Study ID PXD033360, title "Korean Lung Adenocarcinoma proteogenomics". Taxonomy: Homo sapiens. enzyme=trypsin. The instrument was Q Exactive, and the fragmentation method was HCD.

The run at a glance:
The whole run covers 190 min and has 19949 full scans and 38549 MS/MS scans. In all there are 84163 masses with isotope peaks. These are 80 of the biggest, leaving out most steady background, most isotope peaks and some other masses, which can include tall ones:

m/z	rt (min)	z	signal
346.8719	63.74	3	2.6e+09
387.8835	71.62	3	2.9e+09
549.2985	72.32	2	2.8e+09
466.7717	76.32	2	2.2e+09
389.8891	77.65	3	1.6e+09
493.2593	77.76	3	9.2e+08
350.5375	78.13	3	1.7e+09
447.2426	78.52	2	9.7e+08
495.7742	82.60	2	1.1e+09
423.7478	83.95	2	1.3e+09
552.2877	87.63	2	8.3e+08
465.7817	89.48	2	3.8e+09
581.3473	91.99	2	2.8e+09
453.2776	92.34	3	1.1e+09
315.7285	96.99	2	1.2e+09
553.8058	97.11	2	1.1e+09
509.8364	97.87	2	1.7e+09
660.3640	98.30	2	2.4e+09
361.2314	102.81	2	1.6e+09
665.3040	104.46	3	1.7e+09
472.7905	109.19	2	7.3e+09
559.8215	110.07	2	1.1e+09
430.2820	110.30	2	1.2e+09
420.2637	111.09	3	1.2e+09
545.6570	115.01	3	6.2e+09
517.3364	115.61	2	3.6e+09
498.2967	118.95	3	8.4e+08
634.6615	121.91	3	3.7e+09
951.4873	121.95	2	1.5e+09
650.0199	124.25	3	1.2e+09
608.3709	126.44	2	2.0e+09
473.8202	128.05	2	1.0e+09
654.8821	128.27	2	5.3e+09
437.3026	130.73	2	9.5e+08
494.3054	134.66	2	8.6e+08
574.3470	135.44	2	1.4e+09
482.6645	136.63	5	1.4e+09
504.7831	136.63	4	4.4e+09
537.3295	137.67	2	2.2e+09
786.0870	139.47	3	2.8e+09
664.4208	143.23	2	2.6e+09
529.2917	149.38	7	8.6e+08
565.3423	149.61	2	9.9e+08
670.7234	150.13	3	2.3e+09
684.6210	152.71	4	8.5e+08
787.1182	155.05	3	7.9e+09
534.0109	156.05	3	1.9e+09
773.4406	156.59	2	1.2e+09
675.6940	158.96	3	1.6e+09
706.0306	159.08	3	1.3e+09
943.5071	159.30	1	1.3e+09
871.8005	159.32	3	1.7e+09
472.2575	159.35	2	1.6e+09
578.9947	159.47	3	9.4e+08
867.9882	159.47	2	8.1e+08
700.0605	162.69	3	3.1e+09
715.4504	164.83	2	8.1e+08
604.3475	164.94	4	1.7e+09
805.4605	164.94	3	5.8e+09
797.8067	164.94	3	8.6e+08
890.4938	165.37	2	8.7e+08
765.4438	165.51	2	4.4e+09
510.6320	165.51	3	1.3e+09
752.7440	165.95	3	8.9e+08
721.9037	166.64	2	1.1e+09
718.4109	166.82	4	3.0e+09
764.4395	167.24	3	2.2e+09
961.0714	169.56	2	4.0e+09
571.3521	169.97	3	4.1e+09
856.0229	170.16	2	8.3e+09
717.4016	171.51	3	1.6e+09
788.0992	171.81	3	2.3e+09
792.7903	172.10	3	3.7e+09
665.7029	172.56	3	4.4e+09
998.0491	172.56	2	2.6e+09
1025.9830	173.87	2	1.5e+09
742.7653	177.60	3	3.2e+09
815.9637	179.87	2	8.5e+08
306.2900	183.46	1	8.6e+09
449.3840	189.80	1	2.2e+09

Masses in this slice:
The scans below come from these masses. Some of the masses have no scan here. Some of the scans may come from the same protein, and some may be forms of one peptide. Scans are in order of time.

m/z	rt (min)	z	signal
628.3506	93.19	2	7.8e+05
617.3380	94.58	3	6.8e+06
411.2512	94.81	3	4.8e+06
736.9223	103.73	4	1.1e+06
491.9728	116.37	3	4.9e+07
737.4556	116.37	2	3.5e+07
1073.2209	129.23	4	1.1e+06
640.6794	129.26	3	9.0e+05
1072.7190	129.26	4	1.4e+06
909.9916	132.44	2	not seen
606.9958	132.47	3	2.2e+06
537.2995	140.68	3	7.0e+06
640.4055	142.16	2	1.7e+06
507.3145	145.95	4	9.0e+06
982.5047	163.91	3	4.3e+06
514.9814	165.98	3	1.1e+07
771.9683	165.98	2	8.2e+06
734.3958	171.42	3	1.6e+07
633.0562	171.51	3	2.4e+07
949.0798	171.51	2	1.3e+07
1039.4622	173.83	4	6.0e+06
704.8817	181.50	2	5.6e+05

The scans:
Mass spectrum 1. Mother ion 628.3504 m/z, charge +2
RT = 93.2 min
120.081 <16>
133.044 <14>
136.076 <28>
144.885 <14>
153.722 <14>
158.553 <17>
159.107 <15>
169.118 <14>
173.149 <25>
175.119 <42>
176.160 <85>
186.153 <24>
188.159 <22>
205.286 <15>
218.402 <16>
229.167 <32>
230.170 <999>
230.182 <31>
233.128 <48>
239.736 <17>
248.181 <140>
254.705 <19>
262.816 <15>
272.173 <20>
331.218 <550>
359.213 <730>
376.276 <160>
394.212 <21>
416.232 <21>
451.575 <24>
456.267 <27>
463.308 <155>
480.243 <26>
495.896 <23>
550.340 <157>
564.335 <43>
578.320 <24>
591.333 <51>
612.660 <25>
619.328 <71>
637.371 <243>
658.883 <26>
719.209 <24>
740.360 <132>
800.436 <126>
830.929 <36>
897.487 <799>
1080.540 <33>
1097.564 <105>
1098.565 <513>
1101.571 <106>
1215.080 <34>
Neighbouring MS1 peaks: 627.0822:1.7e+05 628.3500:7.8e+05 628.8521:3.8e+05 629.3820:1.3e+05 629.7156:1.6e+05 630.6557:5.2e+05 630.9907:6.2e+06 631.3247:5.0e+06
Annotation: 376.276 y1 +K[+229.1629] | 463.308 y2 +S | 550.340 y3 +S | 637.371 y4 +S | 800.436 y5 +Y | 897.487 y6 +P | 359.213 b1 +[+229.1629]-E | 456.267 b2 +P | 619.328 b3 +Y | 331.218 a1 | 591.333 a3 | 136.076 immonium Y | 230.170 intact tag
Best candidate: [+229.1629]-EPYSSSK[+229.1629]
Reliability: 99%

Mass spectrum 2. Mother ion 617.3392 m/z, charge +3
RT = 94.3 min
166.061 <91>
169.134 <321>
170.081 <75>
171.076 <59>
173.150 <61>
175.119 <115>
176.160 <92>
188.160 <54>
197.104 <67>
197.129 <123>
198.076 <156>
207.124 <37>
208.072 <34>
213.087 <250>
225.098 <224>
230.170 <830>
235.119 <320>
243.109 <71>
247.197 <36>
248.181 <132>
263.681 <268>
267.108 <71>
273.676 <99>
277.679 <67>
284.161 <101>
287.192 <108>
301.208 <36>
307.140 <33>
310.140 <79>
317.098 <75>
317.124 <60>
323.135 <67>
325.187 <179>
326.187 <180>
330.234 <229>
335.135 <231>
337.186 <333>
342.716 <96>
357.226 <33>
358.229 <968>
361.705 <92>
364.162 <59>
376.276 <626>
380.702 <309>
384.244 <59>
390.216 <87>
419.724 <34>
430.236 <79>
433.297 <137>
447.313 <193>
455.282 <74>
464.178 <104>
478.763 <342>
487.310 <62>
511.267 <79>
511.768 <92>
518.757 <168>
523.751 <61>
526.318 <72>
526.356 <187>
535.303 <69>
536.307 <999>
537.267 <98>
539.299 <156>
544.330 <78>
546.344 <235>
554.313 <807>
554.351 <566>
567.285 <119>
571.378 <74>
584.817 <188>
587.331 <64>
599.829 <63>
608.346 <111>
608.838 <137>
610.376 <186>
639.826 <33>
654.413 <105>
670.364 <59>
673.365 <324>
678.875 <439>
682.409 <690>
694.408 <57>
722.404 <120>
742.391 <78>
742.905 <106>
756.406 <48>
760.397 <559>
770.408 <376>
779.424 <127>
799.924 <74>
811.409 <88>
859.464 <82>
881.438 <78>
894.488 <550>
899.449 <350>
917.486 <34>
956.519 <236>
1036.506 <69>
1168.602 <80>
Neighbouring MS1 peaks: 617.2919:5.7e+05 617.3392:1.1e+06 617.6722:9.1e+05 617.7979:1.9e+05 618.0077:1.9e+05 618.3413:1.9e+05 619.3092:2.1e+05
Annotation: 376.276 y1 +K[+229.1629] | 536.307 y2 +C[+57.0215] | 673.365 y3 +H | 337.186 y3 2+ | 760.397 y4 +S | 380.702 y4 2+ | 859.464 y5 +V | 430.236 y5 2+ | 956.519 y6 +P | 478.763 y6 2+ | 1168.602 y8 +PD | 358.229 b1 +[+229.1629]-Q | 455.282 b2 +P | 554.351 b3 +V | 682.409 b4 +Q | 894.488 b6 +PD | 742.391 y4-H2O | 639.826 y9-H2O 2+ | 330.234 a1 | 526.356 a3 | 654.413 a4 | 169.134 internal-PV-CO | 197.104 internal-SH-CO | 197.129 internal-PV | 213.087 internal-PD | 225.098 internal-SH | 284.161 internal-PVS | 310.140 internal-PDP | 325.187 internal-PVQ | 537.267 internal-PVQPD | 230.170 intact tag
Best candidate: [+229.1629]-QPVQPDPVSHC[+57.0215]K[+229.1629]
Reliability: 99%

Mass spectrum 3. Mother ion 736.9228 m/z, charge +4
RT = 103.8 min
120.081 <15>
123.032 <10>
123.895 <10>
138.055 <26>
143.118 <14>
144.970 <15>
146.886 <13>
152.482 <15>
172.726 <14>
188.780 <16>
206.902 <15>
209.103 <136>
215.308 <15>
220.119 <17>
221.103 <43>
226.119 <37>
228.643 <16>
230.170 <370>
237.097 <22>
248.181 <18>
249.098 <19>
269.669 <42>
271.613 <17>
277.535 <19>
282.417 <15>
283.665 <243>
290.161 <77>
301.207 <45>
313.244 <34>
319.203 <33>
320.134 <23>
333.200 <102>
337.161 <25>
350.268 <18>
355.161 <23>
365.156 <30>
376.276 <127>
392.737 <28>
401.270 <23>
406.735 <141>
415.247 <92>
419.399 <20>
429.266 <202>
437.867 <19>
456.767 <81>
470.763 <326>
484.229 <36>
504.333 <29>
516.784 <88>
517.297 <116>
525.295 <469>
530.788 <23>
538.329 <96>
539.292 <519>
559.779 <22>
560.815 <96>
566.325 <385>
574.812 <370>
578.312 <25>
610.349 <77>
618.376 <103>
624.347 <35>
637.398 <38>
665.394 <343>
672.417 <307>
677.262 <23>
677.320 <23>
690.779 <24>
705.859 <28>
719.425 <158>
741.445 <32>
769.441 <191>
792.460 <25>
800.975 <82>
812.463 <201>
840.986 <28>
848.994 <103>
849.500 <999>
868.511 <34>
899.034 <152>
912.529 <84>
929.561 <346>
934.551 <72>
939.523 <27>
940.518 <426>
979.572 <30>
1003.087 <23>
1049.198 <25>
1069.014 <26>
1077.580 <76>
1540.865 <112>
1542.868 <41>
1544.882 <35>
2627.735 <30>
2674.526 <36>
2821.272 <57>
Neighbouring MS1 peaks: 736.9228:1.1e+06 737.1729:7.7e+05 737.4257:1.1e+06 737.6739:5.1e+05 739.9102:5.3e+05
Annotation: 376.276 y1 +K[+229.1629] | 504.333 y2 +Q | 618.376 y3 +N | 719.425 y4 +T | 929.561 y6 +PI | 800.975 y10 2+ | 849.500 y11 2+ +P | 899.034 y12 2+ +V | 934.551 y13 2+ +A | 1003.087 y14 2+ +H | 301.207 b1 +[+229.1629]-A | 429.266 b2 +Q | 566.325 b3 +H | 283.665 b3 2+ | 665.394 b4 +V | 333.200 b4 2+ | 812.463 b5 +F | 406.735 b5 2+ | 940.518 b6 +Q | 470.763 b6 2+ | 1077.580 b7 +H | 539.292 b7 2+ | 574.812 b8 2+ +A | 624.347 b9 2+ +V | 912.529 y6-NH3 | 456.767 y6-NH3 2+ | 792.460 y10-NH3 2+ | 840.986 y11-NH3 2+ | 401.270 a2 | 538.329 a3 | 637.398 a4 | 209.103 internal-HA | 226.119 internal-PQ | 337.161 internal-QHA | 355.161 internal-PQE | 484.229 internal-FQHA | 769.441 internal-PQEGK[+229.1629] | 120.081 immonium F | 230.170 intact tag
Best candidate: [+229.1629]-AQHVFQHAVPQEGK[+229.1629]PITNQK[+229.1629]
Reliability: 99%

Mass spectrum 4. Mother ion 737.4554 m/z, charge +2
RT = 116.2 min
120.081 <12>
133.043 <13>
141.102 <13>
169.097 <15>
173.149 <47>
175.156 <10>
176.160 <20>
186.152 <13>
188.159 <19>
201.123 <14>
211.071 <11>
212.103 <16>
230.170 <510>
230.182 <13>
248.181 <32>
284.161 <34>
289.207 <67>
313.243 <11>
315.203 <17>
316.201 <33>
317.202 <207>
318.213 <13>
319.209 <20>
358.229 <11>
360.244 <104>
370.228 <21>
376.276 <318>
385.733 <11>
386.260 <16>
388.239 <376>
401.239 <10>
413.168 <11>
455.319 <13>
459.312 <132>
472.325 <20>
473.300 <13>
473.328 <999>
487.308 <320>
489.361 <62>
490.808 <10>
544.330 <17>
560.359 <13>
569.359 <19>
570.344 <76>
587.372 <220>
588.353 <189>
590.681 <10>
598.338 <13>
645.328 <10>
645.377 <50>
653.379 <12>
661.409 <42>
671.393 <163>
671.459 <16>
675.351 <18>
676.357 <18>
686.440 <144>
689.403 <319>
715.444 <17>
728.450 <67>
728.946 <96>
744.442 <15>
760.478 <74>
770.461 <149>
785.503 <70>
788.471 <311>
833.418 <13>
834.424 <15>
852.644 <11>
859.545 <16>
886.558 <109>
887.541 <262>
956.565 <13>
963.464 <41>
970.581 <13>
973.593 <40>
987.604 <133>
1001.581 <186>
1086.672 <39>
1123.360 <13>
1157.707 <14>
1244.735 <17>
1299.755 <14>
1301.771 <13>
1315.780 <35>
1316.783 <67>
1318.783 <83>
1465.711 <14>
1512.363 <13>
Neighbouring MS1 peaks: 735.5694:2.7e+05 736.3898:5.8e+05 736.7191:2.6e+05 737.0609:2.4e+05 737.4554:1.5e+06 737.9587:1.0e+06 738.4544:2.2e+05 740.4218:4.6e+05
Annotation: 376.276 y1 +K[+229.1629] | 473.328 y2 +P | 587.372 y3 +N | 686.440 y4 +V | 785.503 y5 +V | 886.558 y6 +T | 987.604 y7 +T | 1086.672 y8 +V | 1157.707 y9 +A | 317.202 b1 +[+229.1629]-S | 388.239 b2 +A | 487.308 b3 +V | 588.353 b4 +T | 689.403 b5 +T | 788.471 b6 +V | 887.541 b7 +V | 1001.581 b8 +N | 455.319 y2-H2O | 569.359 y3-H2O | 970.581 y7-NH3 | 370.228 b2-H2O | 570.344 b4-H2O | 671.393 b5-H2O | 770.461 b6-H2O | 289.207 a1 | 360.244 a2 | 459.312 a3 | 560.359 a4 | 661.409 a5 | 760.478 a6 | 859.545 a7 | 973.593 a8 | 728.450 parent-H2O 2+ | 728.946 parent-NH3 2+ | 201.123 internal-VT | 212.103 internal-NP | 401.239 internal-VTTV | 230.170 intact tag
Best candidate: [+229.1629]-SAVTTVVNPK[+229.1629]
Reliability: 99%

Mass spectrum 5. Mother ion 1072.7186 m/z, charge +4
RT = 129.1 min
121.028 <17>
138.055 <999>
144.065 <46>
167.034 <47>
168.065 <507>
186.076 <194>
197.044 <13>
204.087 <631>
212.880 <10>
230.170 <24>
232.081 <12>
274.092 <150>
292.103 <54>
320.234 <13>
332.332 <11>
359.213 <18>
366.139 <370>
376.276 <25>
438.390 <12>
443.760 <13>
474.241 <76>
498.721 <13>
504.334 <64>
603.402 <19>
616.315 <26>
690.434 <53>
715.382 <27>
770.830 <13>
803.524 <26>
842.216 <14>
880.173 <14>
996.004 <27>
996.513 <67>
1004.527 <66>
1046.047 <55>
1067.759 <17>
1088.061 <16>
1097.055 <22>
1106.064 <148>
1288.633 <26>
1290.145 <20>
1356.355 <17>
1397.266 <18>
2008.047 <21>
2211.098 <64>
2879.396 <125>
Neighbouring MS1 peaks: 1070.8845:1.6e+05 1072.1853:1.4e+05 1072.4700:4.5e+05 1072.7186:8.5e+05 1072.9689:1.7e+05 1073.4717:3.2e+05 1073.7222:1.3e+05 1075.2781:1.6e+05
Annotation: 376.276 y1 +K[+229.1629] | 504.334 y2 +Q | 603.402 y3 +V | 690.434 y4 +S | 803.524 y5 +I | 359.213 b1 +[+229.1629]-E | 474.241 b2 +D | 616.315 b4 +AA | 715.382 b5 +V | 138.055 HexNAc fragment oxonium | 144.065 HexNAc fragment oxonium | 168.065 HexNAc-2H2O oxonium | 186.076 HexNAc-H2O oxonium | 204.087 HexNAc oxonium | 274.092 NeuAc-H2O oxonium | 292.103 NeuAc oxonium | 366.139 HexHexNAc oxonium | 1004.527 Y0 2+ | 1106.064 Y1 2+ | 1288.633 Y3 2+ | 2008.047 Y0 | 230.170 intact tag
Best candidate: [+229.1629]-EDAAVN[+2278.8092]C[+57.0215]TDISVQK[+229.1629] via the M+1 peak
Reliability: 90%

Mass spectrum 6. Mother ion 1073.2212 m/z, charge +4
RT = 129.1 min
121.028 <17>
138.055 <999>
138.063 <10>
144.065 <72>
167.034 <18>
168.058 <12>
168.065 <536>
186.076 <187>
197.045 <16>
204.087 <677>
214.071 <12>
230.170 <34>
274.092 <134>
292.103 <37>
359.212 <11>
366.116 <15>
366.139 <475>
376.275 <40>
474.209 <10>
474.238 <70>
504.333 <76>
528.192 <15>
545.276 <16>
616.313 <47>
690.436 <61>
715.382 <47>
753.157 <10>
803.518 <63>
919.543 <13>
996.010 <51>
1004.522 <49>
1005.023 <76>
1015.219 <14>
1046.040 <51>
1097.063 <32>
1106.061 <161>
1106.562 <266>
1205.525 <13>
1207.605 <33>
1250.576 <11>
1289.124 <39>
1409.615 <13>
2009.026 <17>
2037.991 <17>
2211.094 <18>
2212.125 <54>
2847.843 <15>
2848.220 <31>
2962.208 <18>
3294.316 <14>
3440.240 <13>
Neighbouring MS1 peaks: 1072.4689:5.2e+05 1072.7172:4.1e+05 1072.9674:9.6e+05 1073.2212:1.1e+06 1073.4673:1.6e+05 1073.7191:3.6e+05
Annotation: 376.275 y1 +K[+229.1629] | 504.333 y2 +Q | 690.436 y4 +SV | 803.518 y5 +I | 359.212 b1 +[+229.1629]-E | 474.238 b2 +D | 545.276 b3 +A | 616.313 b4 +A | 715.382 b5 +V | 1205.525 b9 | 138.055 HexNAc fragment oxonium | 144.065 HexNAc fragment oxonium | 168.065 HexNAc-2H2O oxonium | 186.076 HexNAc-H2O oxonium | 204.087 HexNAc oxonium | 366.139 HexHexNAc oxonium | 528.192 Hex2HexNAc oxonium | 1004.522 Y0 2+ | 1106.061 Y1 2+ | 1207.605 Y2 2+ | 230.170 intact tag | 1005.023 Y0 2+ M+1 | 1106.562 Y1 2+ M+1
Best candidate: [+229.1629]-EDAAVNC[+57.0215]TDISVQK[+229.1629] plus an N-glycan near 2280 Da; its composition is open, taking the precursor as the M+2 isotope peak
Reliability: 90%

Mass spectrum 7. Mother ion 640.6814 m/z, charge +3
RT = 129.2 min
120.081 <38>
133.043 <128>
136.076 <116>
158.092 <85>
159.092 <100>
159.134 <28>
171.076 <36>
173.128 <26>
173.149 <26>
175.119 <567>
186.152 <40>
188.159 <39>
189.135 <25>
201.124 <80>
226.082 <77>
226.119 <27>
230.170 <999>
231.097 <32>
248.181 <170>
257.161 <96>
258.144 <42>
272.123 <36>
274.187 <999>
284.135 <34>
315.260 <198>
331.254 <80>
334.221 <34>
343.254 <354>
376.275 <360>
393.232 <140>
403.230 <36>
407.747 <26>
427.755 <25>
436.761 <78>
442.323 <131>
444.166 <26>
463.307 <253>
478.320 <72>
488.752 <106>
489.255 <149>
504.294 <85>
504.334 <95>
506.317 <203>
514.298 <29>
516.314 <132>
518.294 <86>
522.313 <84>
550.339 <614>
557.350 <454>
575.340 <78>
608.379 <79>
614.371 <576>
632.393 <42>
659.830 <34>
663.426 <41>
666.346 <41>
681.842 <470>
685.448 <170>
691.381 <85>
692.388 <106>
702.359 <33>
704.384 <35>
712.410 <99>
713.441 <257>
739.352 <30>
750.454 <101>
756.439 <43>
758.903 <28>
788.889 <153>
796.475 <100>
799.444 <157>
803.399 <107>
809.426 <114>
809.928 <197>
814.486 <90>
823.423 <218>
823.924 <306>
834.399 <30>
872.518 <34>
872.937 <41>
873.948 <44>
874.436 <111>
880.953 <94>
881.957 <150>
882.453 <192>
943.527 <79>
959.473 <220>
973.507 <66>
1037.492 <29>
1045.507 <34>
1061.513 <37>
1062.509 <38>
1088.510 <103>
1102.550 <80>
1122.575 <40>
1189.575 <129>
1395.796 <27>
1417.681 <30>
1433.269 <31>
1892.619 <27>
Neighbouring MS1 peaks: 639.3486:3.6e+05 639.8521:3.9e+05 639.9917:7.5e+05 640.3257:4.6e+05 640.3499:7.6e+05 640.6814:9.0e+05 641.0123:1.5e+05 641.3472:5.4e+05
Annotation: 175.119 y1 +R | 274.187 y2 +V | 403.230 y3 +E | 516.314 y4 +L | 488.752 y8 2+ | 681.842 y12 2+ | 739.352 y13 2+ +D | 788.889 y14 2+ +V | 343.254 b1 +[+229.1629]-L | 442.323 b2 +V | 557.350 b3 +D | 614.371 b4 +G | 713.441 b5 +V | 814.486 b6 +T | 943.527 b7 +E | 702.359 b11 2+ | 758.903 b12 2+ +L | 823.423 b13 2+ +E | 158.092 y1-NH3 | 257.161 y2-NH3 | 712.410 y6-NH3 | 799.444 y7-NH3 | 959.473 y8-NH3 | 1088.510 y9-NH3 | 796.475 b6-H2O | 315.260 a1 | 685.448 a5 | 173.128 internal-VT-CO | 201.124 internal-VT | 231.097 internal-TE | 258.144 internal-GVT | 272.123 internal-VDG | 133.043 immonium C(cam) | 230.170 intact tag | 489.255 y8 2+ M+1 | 823.924 b13 2+ M+1
Best candidate: [+229.1629]-LVDGVTEC[+57.0215]SGRLEVR via the M+1 peak
Reliability: 99%

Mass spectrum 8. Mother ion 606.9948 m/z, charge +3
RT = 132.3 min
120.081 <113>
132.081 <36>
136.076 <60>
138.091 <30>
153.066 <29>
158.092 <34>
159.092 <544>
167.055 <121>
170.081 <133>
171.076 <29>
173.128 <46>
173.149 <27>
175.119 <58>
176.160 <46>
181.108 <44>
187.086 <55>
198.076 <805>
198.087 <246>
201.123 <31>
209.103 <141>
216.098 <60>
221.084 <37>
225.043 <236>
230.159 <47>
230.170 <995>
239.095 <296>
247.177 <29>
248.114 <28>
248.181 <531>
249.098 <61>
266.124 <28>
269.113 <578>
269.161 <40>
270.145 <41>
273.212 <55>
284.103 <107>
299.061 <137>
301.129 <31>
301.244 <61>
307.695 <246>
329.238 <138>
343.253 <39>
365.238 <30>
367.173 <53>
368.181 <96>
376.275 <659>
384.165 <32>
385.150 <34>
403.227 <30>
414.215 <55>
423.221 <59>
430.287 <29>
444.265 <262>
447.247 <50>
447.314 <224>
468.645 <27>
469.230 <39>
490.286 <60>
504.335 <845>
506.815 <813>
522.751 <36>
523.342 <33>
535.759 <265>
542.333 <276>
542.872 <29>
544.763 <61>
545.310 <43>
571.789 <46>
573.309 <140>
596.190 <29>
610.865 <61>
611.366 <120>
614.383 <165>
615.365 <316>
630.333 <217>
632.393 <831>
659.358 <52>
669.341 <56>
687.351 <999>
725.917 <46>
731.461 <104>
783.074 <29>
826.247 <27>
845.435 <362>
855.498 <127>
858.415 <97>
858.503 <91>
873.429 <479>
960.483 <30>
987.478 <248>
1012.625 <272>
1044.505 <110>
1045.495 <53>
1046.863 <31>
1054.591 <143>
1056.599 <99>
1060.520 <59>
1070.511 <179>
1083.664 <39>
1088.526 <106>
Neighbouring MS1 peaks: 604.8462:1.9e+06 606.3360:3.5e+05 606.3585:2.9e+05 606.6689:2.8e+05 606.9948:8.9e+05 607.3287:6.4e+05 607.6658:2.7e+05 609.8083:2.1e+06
Annotation: 376.275 y1 +K[+229.1629] | 447.314 y2 +A | 504.335 y3 +G | 632.393 y4 +Q | 731.461 y5 +V | 329.238 b1 +[+229.1629]-V | 444.265 b2 +D | 573.309 b3 +E | 630.333 b4 +G | 687.351 b5 +G | 873.429 b6 +W | 987.478 b7 +N | 1088.526 b8 +T | 430.287 y2-NH3 | 614.383 y4-H2O | 615.365 y4-NH3 | 669.341 b5-H2O | 1070.511 b8-H2O | 301.244 a1 | 545.310 a3 | 659.358 a5 | 845.435 a6 | 1060.520 a8 | 301.129 internal-GGW | 159.092 immonium W | 230.170 intact tag
Best candidate: [+229.1629]-VDEGGWNTVQGAK[+229.1629]
Reliability: 99%

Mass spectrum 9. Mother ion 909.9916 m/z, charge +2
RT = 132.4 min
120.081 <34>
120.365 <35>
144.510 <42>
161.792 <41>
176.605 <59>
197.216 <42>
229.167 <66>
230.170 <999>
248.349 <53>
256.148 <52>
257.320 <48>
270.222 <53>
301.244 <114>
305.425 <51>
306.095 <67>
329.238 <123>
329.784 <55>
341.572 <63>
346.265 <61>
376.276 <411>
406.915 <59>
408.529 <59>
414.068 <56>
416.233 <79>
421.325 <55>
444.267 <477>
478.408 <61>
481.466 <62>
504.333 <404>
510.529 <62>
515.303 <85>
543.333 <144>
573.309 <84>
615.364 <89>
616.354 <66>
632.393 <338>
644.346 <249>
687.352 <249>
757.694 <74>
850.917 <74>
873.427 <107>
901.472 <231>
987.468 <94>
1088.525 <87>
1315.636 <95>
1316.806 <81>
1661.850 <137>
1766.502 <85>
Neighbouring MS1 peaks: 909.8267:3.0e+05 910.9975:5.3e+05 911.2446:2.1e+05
The same neutral mass as scan 8, at another charge and at about the same time. Recurring here: scan 8's b3, b5, b6, b7, b8, y1, y3 and y4.
Annotation: 376.276 y1 +K[+229.1629] | 504.333 y3 +GA | 632.393 y4 +Q | 329.238 b1 +[+229.1629]-V | 444.267 b2 +D | 573.309 b3 +E | 687.352 b5 +GG | 873.427 b6 +W | 987.468 b7 +N | 1088.525 b8 +T | 1315.636 b10 +VQ | 615.364 y4-NH3 | 301.244 a1 | 901.472 parent-NH3 2+ | 230.170 intact tag
Best candidate: [+229.1629]-VDEGGWNTVQGAK[+229.1629]
Reliability: 99%

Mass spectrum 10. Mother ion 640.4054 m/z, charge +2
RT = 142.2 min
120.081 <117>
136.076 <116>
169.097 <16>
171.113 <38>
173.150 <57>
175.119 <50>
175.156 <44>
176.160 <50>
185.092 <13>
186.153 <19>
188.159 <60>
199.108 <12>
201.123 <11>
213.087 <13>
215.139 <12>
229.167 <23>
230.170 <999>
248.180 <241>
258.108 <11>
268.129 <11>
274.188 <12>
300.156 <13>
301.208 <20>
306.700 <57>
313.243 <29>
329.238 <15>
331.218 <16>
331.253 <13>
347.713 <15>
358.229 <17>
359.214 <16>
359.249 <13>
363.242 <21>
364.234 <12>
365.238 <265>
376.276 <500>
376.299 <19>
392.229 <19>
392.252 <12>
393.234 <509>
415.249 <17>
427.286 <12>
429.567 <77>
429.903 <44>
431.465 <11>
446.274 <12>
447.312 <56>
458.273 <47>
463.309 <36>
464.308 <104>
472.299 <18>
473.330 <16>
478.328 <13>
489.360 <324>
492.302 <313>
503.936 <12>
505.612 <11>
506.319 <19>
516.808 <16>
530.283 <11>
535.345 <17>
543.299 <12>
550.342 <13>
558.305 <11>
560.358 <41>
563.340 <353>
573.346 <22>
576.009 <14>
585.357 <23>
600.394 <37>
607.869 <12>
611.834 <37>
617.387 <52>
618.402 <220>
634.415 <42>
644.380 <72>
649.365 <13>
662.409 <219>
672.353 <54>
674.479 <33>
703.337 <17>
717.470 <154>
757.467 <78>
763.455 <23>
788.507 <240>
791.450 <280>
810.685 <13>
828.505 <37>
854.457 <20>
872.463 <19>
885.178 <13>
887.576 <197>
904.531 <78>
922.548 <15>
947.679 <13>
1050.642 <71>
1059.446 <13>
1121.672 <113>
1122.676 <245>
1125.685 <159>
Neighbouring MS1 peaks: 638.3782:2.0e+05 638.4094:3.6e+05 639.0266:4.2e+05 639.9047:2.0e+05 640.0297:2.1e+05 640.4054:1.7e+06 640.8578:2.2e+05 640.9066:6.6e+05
Annotation: 376.276 y1 +K[+229.1629] | 489.360 y2 +L | 618.402 y3 +E | 717.470 y4 +V | 788.507 y5 +A | 887.576 y6 +V | 393.234 b1 +[+229.1629]-Y | 492.302 b2 +V | 563.340 b3 +A | 662.409 b4 +V | 791.450 b5 +E | 904.531 b6 +L | 359.249 y1-NH3 | 600.394 y3-H2O | 365.238 a1 | 464.308 a2 | 535.345 a3 | 634.415 a4 | 763.455 a5 | 171.113 internal-VA | 300.156 internal-AVE | 136.076 immonium Y | 230.170 intact tag
Best candidate: [+229.1629]-YVAVELK[+229.1629]
Reliability: 99%

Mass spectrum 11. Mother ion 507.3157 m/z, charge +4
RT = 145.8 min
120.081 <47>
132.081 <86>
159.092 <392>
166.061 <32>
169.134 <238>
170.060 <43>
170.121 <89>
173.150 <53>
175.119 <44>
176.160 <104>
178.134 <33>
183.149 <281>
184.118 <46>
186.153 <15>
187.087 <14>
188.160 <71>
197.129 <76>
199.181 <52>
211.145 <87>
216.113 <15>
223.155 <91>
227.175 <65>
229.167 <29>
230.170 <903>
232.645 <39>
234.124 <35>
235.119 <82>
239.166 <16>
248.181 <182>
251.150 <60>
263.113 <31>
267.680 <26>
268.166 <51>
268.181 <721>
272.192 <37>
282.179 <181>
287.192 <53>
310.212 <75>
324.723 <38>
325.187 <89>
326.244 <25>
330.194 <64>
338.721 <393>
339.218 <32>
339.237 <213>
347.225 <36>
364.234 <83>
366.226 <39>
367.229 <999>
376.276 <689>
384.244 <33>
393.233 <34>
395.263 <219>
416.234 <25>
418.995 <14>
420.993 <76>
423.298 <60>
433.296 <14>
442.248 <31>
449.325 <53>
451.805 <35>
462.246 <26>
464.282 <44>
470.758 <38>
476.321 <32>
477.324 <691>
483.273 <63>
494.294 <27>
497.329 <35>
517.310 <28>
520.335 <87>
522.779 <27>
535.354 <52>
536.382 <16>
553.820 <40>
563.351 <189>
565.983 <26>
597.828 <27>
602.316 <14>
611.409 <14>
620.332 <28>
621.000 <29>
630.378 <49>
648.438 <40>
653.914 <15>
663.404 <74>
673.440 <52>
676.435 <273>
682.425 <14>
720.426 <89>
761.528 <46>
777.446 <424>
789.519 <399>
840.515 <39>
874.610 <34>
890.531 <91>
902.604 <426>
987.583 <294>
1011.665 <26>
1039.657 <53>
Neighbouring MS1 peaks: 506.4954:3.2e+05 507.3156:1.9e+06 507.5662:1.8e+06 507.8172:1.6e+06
Annotation: 376.276 y1 +K[+229.1629] | 477.324 y2 +T | 239.166 y2 2+ | 663.404 y3 +W | 720.426 y4 +G | 777.446 y5 +G | 890.531 y6 +L | 987.583 y7 +P | 494.294 y7 2+ | 367.229 b1 +[+229.1629]-H | 184.118 b1 2+ | 464.282 b2 +P | 232.645 b2 2+ | 563.351 b3 +V | 282.179 b3 2+ | 676.435 b4 +L | 338.721 b4 2+ | 789.519 b5 +L | 395.263 b5 2+ | 902.604 b6 +L | 451.805 b6 2+ | 1039.657 b7 +H | 520.335 b7 2+ | 347.225 b7 3+ | 653.914 b10 2+ +PLG | 682.425 b11 2+ +G | 517.310 b12 3+ +W | 553.820 y8-H2O 2+ | 339.237 a1 | 535.354 a3 | 648.438 a4 | 761.528 a5 | 874.610 a6 | 1011.665 a7 | 169.134 internal-PV-CO | 183.149 internal-PL-CO | 197.129 internal-PV | 199.181 internal-LL-CO | 211.145 internal-PL | 223.155 internal-LH-CO | 227.175 internal-LL | 235.119 internal-HP | 251.150 internal-LH | 268.166 internal-PLG | 310.212 internal-PVL | 325.187 internal-PLGG | 326.244 internal-VLL | 364.234 internal-LLH | 423.298 internal-PVLL | 536.382 internal-PVLLL | 673.440 internal-PVLLLH | 159.092 immonium W | 230.170 intact tag
Best candidate: [+229.1629]-HPVLLLHPLGGWTK[+229.1629]
Reliability: 99%

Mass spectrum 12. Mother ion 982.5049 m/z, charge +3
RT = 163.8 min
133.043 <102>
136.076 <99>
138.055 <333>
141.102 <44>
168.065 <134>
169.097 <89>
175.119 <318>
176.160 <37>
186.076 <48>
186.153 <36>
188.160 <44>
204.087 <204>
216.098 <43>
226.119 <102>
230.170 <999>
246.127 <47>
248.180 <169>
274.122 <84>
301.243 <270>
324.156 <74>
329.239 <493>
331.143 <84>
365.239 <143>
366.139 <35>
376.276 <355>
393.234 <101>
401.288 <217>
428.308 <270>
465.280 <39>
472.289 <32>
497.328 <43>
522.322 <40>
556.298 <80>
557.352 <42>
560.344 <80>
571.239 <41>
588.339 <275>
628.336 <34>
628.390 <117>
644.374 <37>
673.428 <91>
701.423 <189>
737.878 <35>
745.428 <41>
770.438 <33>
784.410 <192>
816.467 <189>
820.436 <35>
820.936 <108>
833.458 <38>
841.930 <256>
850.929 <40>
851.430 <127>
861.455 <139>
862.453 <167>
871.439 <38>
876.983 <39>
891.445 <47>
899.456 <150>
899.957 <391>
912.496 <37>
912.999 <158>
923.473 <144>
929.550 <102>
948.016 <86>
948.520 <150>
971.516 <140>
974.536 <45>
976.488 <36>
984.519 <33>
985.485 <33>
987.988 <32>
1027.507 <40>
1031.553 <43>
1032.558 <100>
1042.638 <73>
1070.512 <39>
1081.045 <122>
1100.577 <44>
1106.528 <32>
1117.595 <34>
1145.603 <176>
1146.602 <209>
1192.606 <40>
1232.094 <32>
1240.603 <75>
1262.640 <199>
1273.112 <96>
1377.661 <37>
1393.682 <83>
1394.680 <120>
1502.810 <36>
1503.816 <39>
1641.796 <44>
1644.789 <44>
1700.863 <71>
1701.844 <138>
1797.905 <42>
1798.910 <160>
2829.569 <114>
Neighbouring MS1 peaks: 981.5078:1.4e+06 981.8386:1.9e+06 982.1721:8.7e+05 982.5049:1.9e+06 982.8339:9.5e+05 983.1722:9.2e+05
Annotation: 376.276 y1 +K[+229.1629] | 737.878 y9 2+ | 1700.863 y11 +PE | 850.929 y11 2+ | 1797.905 y12 +P | 899.456 y12 2+ | 329.239 b1 +[+229.1629]-V | 428.308 b2 +V | 588.339 b3 +C[+57.0215] | 701.423 b4 +I | 861.455 b5 +C[+57.0215] | 974.536 b6 +L | 1031.553 b7 +G | 1145.603 b8 +N | 841.930 y11-H2O 2+ | 301.243 a1 | 560.344 a3 | 673.428 a4 | 833.458 a5 | 324.156 internal-PPE | 331.143 internal-C[+57.0215]LG | 133.043 immonium C(cam) | 136.076 immonium Y | 230.170 intact tag | 851.430 y11 2+ M+1 | 862.453 b5 M+1 | 899.957 y12 2+ M+1 | 1032.558 b7 M+1 | 1146.602 b8 M+1 | 1798.910 y12 M+1
Best candidate: [+229.1629]-VVC[+57.0215]IC[+57.0215]LGNPPETFTWEYRDK[+229.1629] via the M+3 peak
Reliability: 95%

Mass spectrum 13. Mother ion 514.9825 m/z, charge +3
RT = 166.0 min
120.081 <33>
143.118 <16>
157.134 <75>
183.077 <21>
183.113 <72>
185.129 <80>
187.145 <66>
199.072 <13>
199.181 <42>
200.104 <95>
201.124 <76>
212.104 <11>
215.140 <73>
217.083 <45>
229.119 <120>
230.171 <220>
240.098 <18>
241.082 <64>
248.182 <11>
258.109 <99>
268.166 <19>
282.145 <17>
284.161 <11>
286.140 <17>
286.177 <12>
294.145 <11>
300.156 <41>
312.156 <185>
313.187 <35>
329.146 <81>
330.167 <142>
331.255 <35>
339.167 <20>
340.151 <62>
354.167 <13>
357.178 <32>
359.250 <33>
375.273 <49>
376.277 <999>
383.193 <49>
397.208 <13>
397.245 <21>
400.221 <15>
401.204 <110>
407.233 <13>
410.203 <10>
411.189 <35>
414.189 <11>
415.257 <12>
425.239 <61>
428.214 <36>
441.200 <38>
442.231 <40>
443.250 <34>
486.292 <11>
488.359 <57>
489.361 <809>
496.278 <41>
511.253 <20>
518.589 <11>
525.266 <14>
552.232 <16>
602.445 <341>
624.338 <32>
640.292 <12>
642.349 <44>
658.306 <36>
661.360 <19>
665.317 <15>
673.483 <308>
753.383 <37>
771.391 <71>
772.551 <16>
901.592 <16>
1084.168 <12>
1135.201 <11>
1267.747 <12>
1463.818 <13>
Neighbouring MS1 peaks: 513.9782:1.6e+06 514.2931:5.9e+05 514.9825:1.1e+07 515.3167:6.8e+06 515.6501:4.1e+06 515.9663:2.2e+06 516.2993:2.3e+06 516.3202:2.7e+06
Annotation: 376.277 y1 +K[+229.1629] | 489.361 y2 +L | 602.445 y3 +L | 673.483 y4 +A | 772.551 y5 +V | 901.592 y6 +E | 229.119 b2 +LD | 330.167 b3 +T | 443.250 b4 +L | 642.349 b6 +AQ | 771.391 b7 +E | 359.250 y1-NH3 | 312.156 b3-H2O | 425.239 b4-H2O | 496.278 b5-H2O | 624.338 b6-H2O | 753.383 b7-H2O | 201.124 a2 | 415.257 a4 | 157.134 internal-LA-CO | 185.129 internal-LA | 187.145 internal-TL-CO | 199.072 internal-DT-H2O | 200.104 internal-AQ | 215.140 internal-TL | 217.083 internal-DT | 240.098 internal-QE-H2O | 258.109 internal-QE | 268.166 internal-TLA-H2O | 282.145 internal-EVA-H2O | 286.177 internal-TLA | 300.156 internal-EVA | 313.187 internal-LAQ | 329.146 internal-AQE | 339.167 internal-QEV-H2O | 357.178 internal-QEV | 401.204 internal-DTLA | 428.214 internal-AQEV | 442.231 internal-LAQE | 230.171 intact tag
Best candidate: LDTLAQEVALLK[+229.1629]
Reliability: 99%

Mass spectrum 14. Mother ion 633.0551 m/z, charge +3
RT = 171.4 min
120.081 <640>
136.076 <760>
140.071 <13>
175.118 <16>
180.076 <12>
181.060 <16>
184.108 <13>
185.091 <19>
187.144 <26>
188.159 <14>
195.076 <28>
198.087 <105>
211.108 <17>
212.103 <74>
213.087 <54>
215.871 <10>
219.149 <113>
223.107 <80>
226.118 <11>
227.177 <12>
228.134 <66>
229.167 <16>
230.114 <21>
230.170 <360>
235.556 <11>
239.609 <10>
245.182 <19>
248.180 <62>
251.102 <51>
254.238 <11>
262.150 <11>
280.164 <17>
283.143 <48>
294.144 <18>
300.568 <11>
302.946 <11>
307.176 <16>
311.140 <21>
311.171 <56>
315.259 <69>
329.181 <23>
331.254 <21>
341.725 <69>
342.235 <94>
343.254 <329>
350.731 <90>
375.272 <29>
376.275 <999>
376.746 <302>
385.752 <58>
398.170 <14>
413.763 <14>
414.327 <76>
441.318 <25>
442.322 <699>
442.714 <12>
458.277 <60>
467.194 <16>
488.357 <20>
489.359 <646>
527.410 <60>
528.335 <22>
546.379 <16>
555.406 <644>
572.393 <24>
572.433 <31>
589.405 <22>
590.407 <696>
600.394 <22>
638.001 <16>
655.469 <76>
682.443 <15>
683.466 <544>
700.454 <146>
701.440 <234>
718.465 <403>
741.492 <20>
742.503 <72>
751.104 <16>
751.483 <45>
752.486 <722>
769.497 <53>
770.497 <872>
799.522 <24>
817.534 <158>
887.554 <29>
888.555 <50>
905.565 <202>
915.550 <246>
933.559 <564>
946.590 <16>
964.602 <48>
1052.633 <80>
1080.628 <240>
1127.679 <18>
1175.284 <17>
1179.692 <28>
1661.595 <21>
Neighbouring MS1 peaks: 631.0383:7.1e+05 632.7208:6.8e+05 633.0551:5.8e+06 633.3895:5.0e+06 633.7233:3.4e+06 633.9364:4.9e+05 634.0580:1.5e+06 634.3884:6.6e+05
Annotation: 376.275 y1 +K[+229.1629] | 489.359 y2 +L | 245.182 y2 2+ | 590.407 y3 +T | 718.465 y4 +Q | 817.534 y5 +V | 964.602 y6 +F | 343.254 b1 +[+229.1629]-L | 442.322 b2 +V | 555.406 b3 +I | 683.466 b4 +Q | 770.497 b5 +S | 933.559 b6 +Y | 1080.628 b7 +F | 1179.692 b8 +V | 572.393 y3-H2O | 700.454 y4-H2O | 701.440 y4-NH3 | 350.731 y4-H2O 2+ | 799.522 y5-H2O | 946.590 y6-H2O | 752.486 b5-H2O | 915.550 b6-H2O | 315.259 a1 | 414.327 a2 | 527.410 a3 | 655.469 a4 | 742.503 a5 | 905.565 a6 | 1052.633 a7 | 212.103 internal-QT-H2O | 223.107 internal-SY-CO | 228.134 internal-VQ | 230.114 internal-QT | 251.102 internal-SY | 283.143 internal-YF-CO | 311.140 internal-YF | 311.171 internal-IQS-H2O | 329.181 internal-IQS | 398.170 internal-SYF | 120.081 immonium F | 136.076 immonium Y | 230.170 intact tag
Best candidate: [+229.1629]-LVIQSYFVQTLK[+229.1629]
Reliability: 99%

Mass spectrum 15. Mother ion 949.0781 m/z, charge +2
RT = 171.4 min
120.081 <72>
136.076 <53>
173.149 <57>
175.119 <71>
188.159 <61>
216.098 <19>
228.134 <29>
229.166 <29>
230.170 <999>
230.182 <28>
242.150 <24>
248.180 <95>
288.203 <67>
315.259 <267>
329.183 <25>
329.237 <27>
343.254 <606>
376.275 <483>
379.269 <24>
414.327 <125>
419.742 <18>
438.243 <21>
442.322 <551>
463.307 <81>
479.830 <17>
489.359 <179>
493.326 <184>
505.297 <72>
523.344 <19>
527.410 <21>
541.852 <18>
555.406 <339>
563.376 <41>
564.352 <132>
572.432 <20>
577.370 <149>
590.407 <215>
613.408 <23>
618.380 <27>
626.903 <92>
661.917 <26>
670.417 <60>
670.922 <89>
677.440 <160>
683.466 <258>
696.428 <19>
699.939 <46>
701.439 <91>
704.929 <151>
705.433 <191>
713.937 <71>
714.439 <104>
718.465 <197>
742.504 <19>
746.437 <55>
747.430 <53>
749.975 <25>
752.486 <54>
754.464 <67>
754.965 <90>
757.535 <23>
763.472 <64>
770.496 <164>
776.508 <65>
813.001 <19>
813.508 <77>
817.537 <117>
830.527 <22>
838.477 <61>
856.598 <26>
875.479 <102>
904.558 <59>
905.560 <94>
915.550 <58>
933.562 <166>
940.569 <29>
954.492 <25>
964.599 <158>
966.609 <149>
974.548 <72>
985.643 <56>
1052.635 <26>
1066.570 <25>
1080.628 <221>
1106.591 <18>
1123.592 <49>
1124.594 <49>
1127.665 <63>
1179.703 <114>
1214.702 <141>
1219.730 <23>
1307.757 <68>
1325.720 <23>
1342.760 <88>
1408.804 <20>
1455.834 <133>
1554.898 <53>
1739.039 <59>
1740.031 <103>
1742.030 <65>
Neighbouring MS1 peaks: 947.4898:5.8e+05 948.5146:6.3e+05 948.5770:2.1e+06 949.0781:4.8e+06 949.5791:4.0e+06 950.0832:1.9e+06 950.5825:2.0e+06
Same neutral mass as scan 14, in a different charge state and at about the same time. Shared peaks include that scan's b7, b8, y1, y2, y3, y4, y5 and y6.
Annotation: 376.275 y1 +K[+229.1629] | 489.359 y2 +L | 590.407 y3 +T | 718.465 y4 +Q | 817.537 y5 +V | 964.599 y6 +F | 1127.665 y7 +Y | 1214.702 y8 +S | 1342.760 y9 +Q | 1455.834 y10 +I | 1554.898 y11 +V | 343.254 b1 +[+229.1629]-L | 442.322 b2 +V | 555.406 b3 +I | 683.466 b4 +Q | 770.496 b5 +S | 933.562 b6 +Y | 1080.628 b7 +F | 1179.703 b8 +V | 1307.757 b9 +Q | 1408.804 b10 +T | 701.439 y4-NH3 | 1325.720 y9-NH3 | 752.486 b5-H2O | 915.550 b6-H2O | 315.259 a1 | 414.327 a2 | 527.410 a3 | 742.504 a5 | 905.560 a6 | 1052.635 a7 | 940.569 parent-NH3 2+ | 216.098 internal-QS | 228.134 internal-VQ | 242.150 internal-IQ | 329.183 internal-IQS | 120.081 immonium F | 136.076 immonium Y | 230.170 intact tag
Best candidate: [+229.1629]-LVIQSYFVQTLK[+229.1629]
Reliability: 99%

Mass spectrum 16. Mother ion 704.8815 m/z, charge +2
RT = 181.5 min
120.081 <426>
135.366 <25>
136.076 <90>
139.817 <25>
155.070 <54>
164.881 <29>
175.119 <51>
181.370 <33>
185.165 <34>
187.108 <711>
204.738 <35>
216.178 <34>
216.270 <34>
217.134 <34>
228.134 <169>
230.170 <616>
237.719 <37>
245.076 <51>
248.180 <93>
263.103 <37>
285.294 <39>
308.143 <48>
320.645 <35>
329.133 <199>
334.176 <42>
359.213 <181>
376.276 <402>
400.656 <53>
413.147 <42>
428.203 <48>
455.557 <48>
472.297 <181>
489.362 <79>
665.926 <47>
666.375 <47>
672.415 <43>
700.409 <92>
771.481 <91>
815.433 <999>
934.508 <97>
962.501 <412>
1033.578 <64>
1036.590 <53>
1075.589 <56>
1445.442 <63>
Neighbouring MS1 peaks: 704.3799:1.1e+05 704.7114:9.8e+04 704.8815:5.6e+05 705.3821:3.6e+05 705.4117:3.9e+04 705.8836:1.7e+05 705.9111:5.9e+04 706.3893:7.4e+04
Annotation: 187.108 y2 +PA | 334.176 y3 +F | 359.213 b1 +[+229.1629]-E | 472.297 b2 +L | 700.409 b4 +ID | 815.433 b5 +D | 962.501 b6 +F | 1075.589 b7 +I | 672.415 a4 | 934.508 a6 | 263.103 internal-DF | 120.081 immonium F | 230.170 intact tag
Best candidate: [+229.1629]-ELIDDFIFPA
Reliability: 99%

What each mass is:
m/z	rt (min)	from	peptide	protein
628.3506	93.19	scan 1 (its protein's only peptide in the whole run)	[+229.1629]-EPYSSSK[+229.1629]	HSD17B7 (rests on one peptide)
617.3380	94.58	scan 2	[+229.1629]-QPVQPDPVSHC[+57.0215]K[+229.1629]	ITGB1
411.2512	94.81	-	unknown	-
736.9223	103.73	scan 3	[+229.1629]-AQHVFQHAVPQEGK[+229.1629]PITNQK[+229.1629]	BLMH
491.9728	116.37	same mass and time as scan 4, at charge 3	[+229.1629]-SAVTTVVNPK[+229.1629]	ITGB1
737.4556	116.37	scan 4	[+229.1629]-SAVTTVVNPK[+229.1629]	ITGB1
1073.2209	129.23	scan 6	[+229.1629]-EDAAVNC[+57.0215]TDISVQK[+229.1629], glycosylated (about 2280 Da of glycan, composition uncertain), taking the precursor as the M+2 isotope peak	CD163
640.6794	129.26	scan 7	[+229.1629]-LVDGVTEC[+57.0215]SGRLEVR via the M+1 peak	CD163
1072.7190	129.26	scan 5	[+229.1629]-EDAAVN[+2278.8092]C[+57.0215]TDISVQK[+229.1629] via the M+1 peak	CD163
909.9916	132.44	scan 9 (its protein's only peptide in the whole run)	[+229.1629]-VDEGGWNTVQGAK[+229.1629]	EIF4G3 (rests on one peptide)
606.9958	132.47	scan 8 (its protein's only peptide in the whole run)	[+229.1629]-VDEGGWNTVQGAK[+229.1629]	EIF4G3 (rests on one peptide)
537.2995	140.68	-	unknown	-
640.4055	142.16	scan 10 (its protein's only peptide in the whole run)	[+229.1629]-YVAVELK[+229.1629]	CNPY3 (rests on one peptide)
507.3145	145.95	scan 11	[+229.1629]-HPVLLLHPLGGWTK[+229.1629]	PAPSS2
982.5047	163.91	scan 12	[+229.1629]-VVC[+57.0215]IC[+57.0215]LGNPPETFTWEYRDK[+229.1629] via the M+3 peak	BLMH
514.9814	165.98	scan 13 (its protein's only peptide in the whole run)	LDTLAQEVALLK[+229.1629]	CLEC3B (rests on one peptide)
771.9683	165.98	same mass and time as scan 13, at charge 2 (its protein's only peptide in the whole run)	LDTLAQEVALLK[+229.1629]	CLEC3B (rests on one peptide)
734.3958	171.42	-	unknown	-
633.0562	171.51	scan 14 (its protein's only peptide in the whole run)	[+229.1629]-LVIQSYFVQTLK[+229.1629]	IFT25 (rests on one peptide)
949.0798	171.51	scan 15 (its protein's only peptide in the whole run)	[+229.1629]-LVIQSYFVQTLK[+229.1629]	IFT25 (rests on one peptide)
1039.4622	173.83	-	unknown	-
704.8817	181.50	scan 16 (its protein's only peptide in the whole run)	[+229.1629]-ELIDDFIFPA	USP9X (or a close relative) (rests on one peptide)

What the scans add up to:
- Scans 2 and 4: 2 peptides of Integrin beta-1 (ITGB1, P05556). These scans cover residues 681-692 and 785-794 of its 798 residues.
- Scans 3 and 12: 2 peptides of Bleomycin hydrolase (BLMH, Q13867). These scans cover residues 49-68 and 219-238 of its 455 residues.
- Scans 5, 6 and 7: 2 peptides of Scavenger receptor cysteine-rich type 1 protein M130 (CD163, Q86VB7). These scans cover residues 268-282 and 1022-1035 of its 1156 residues.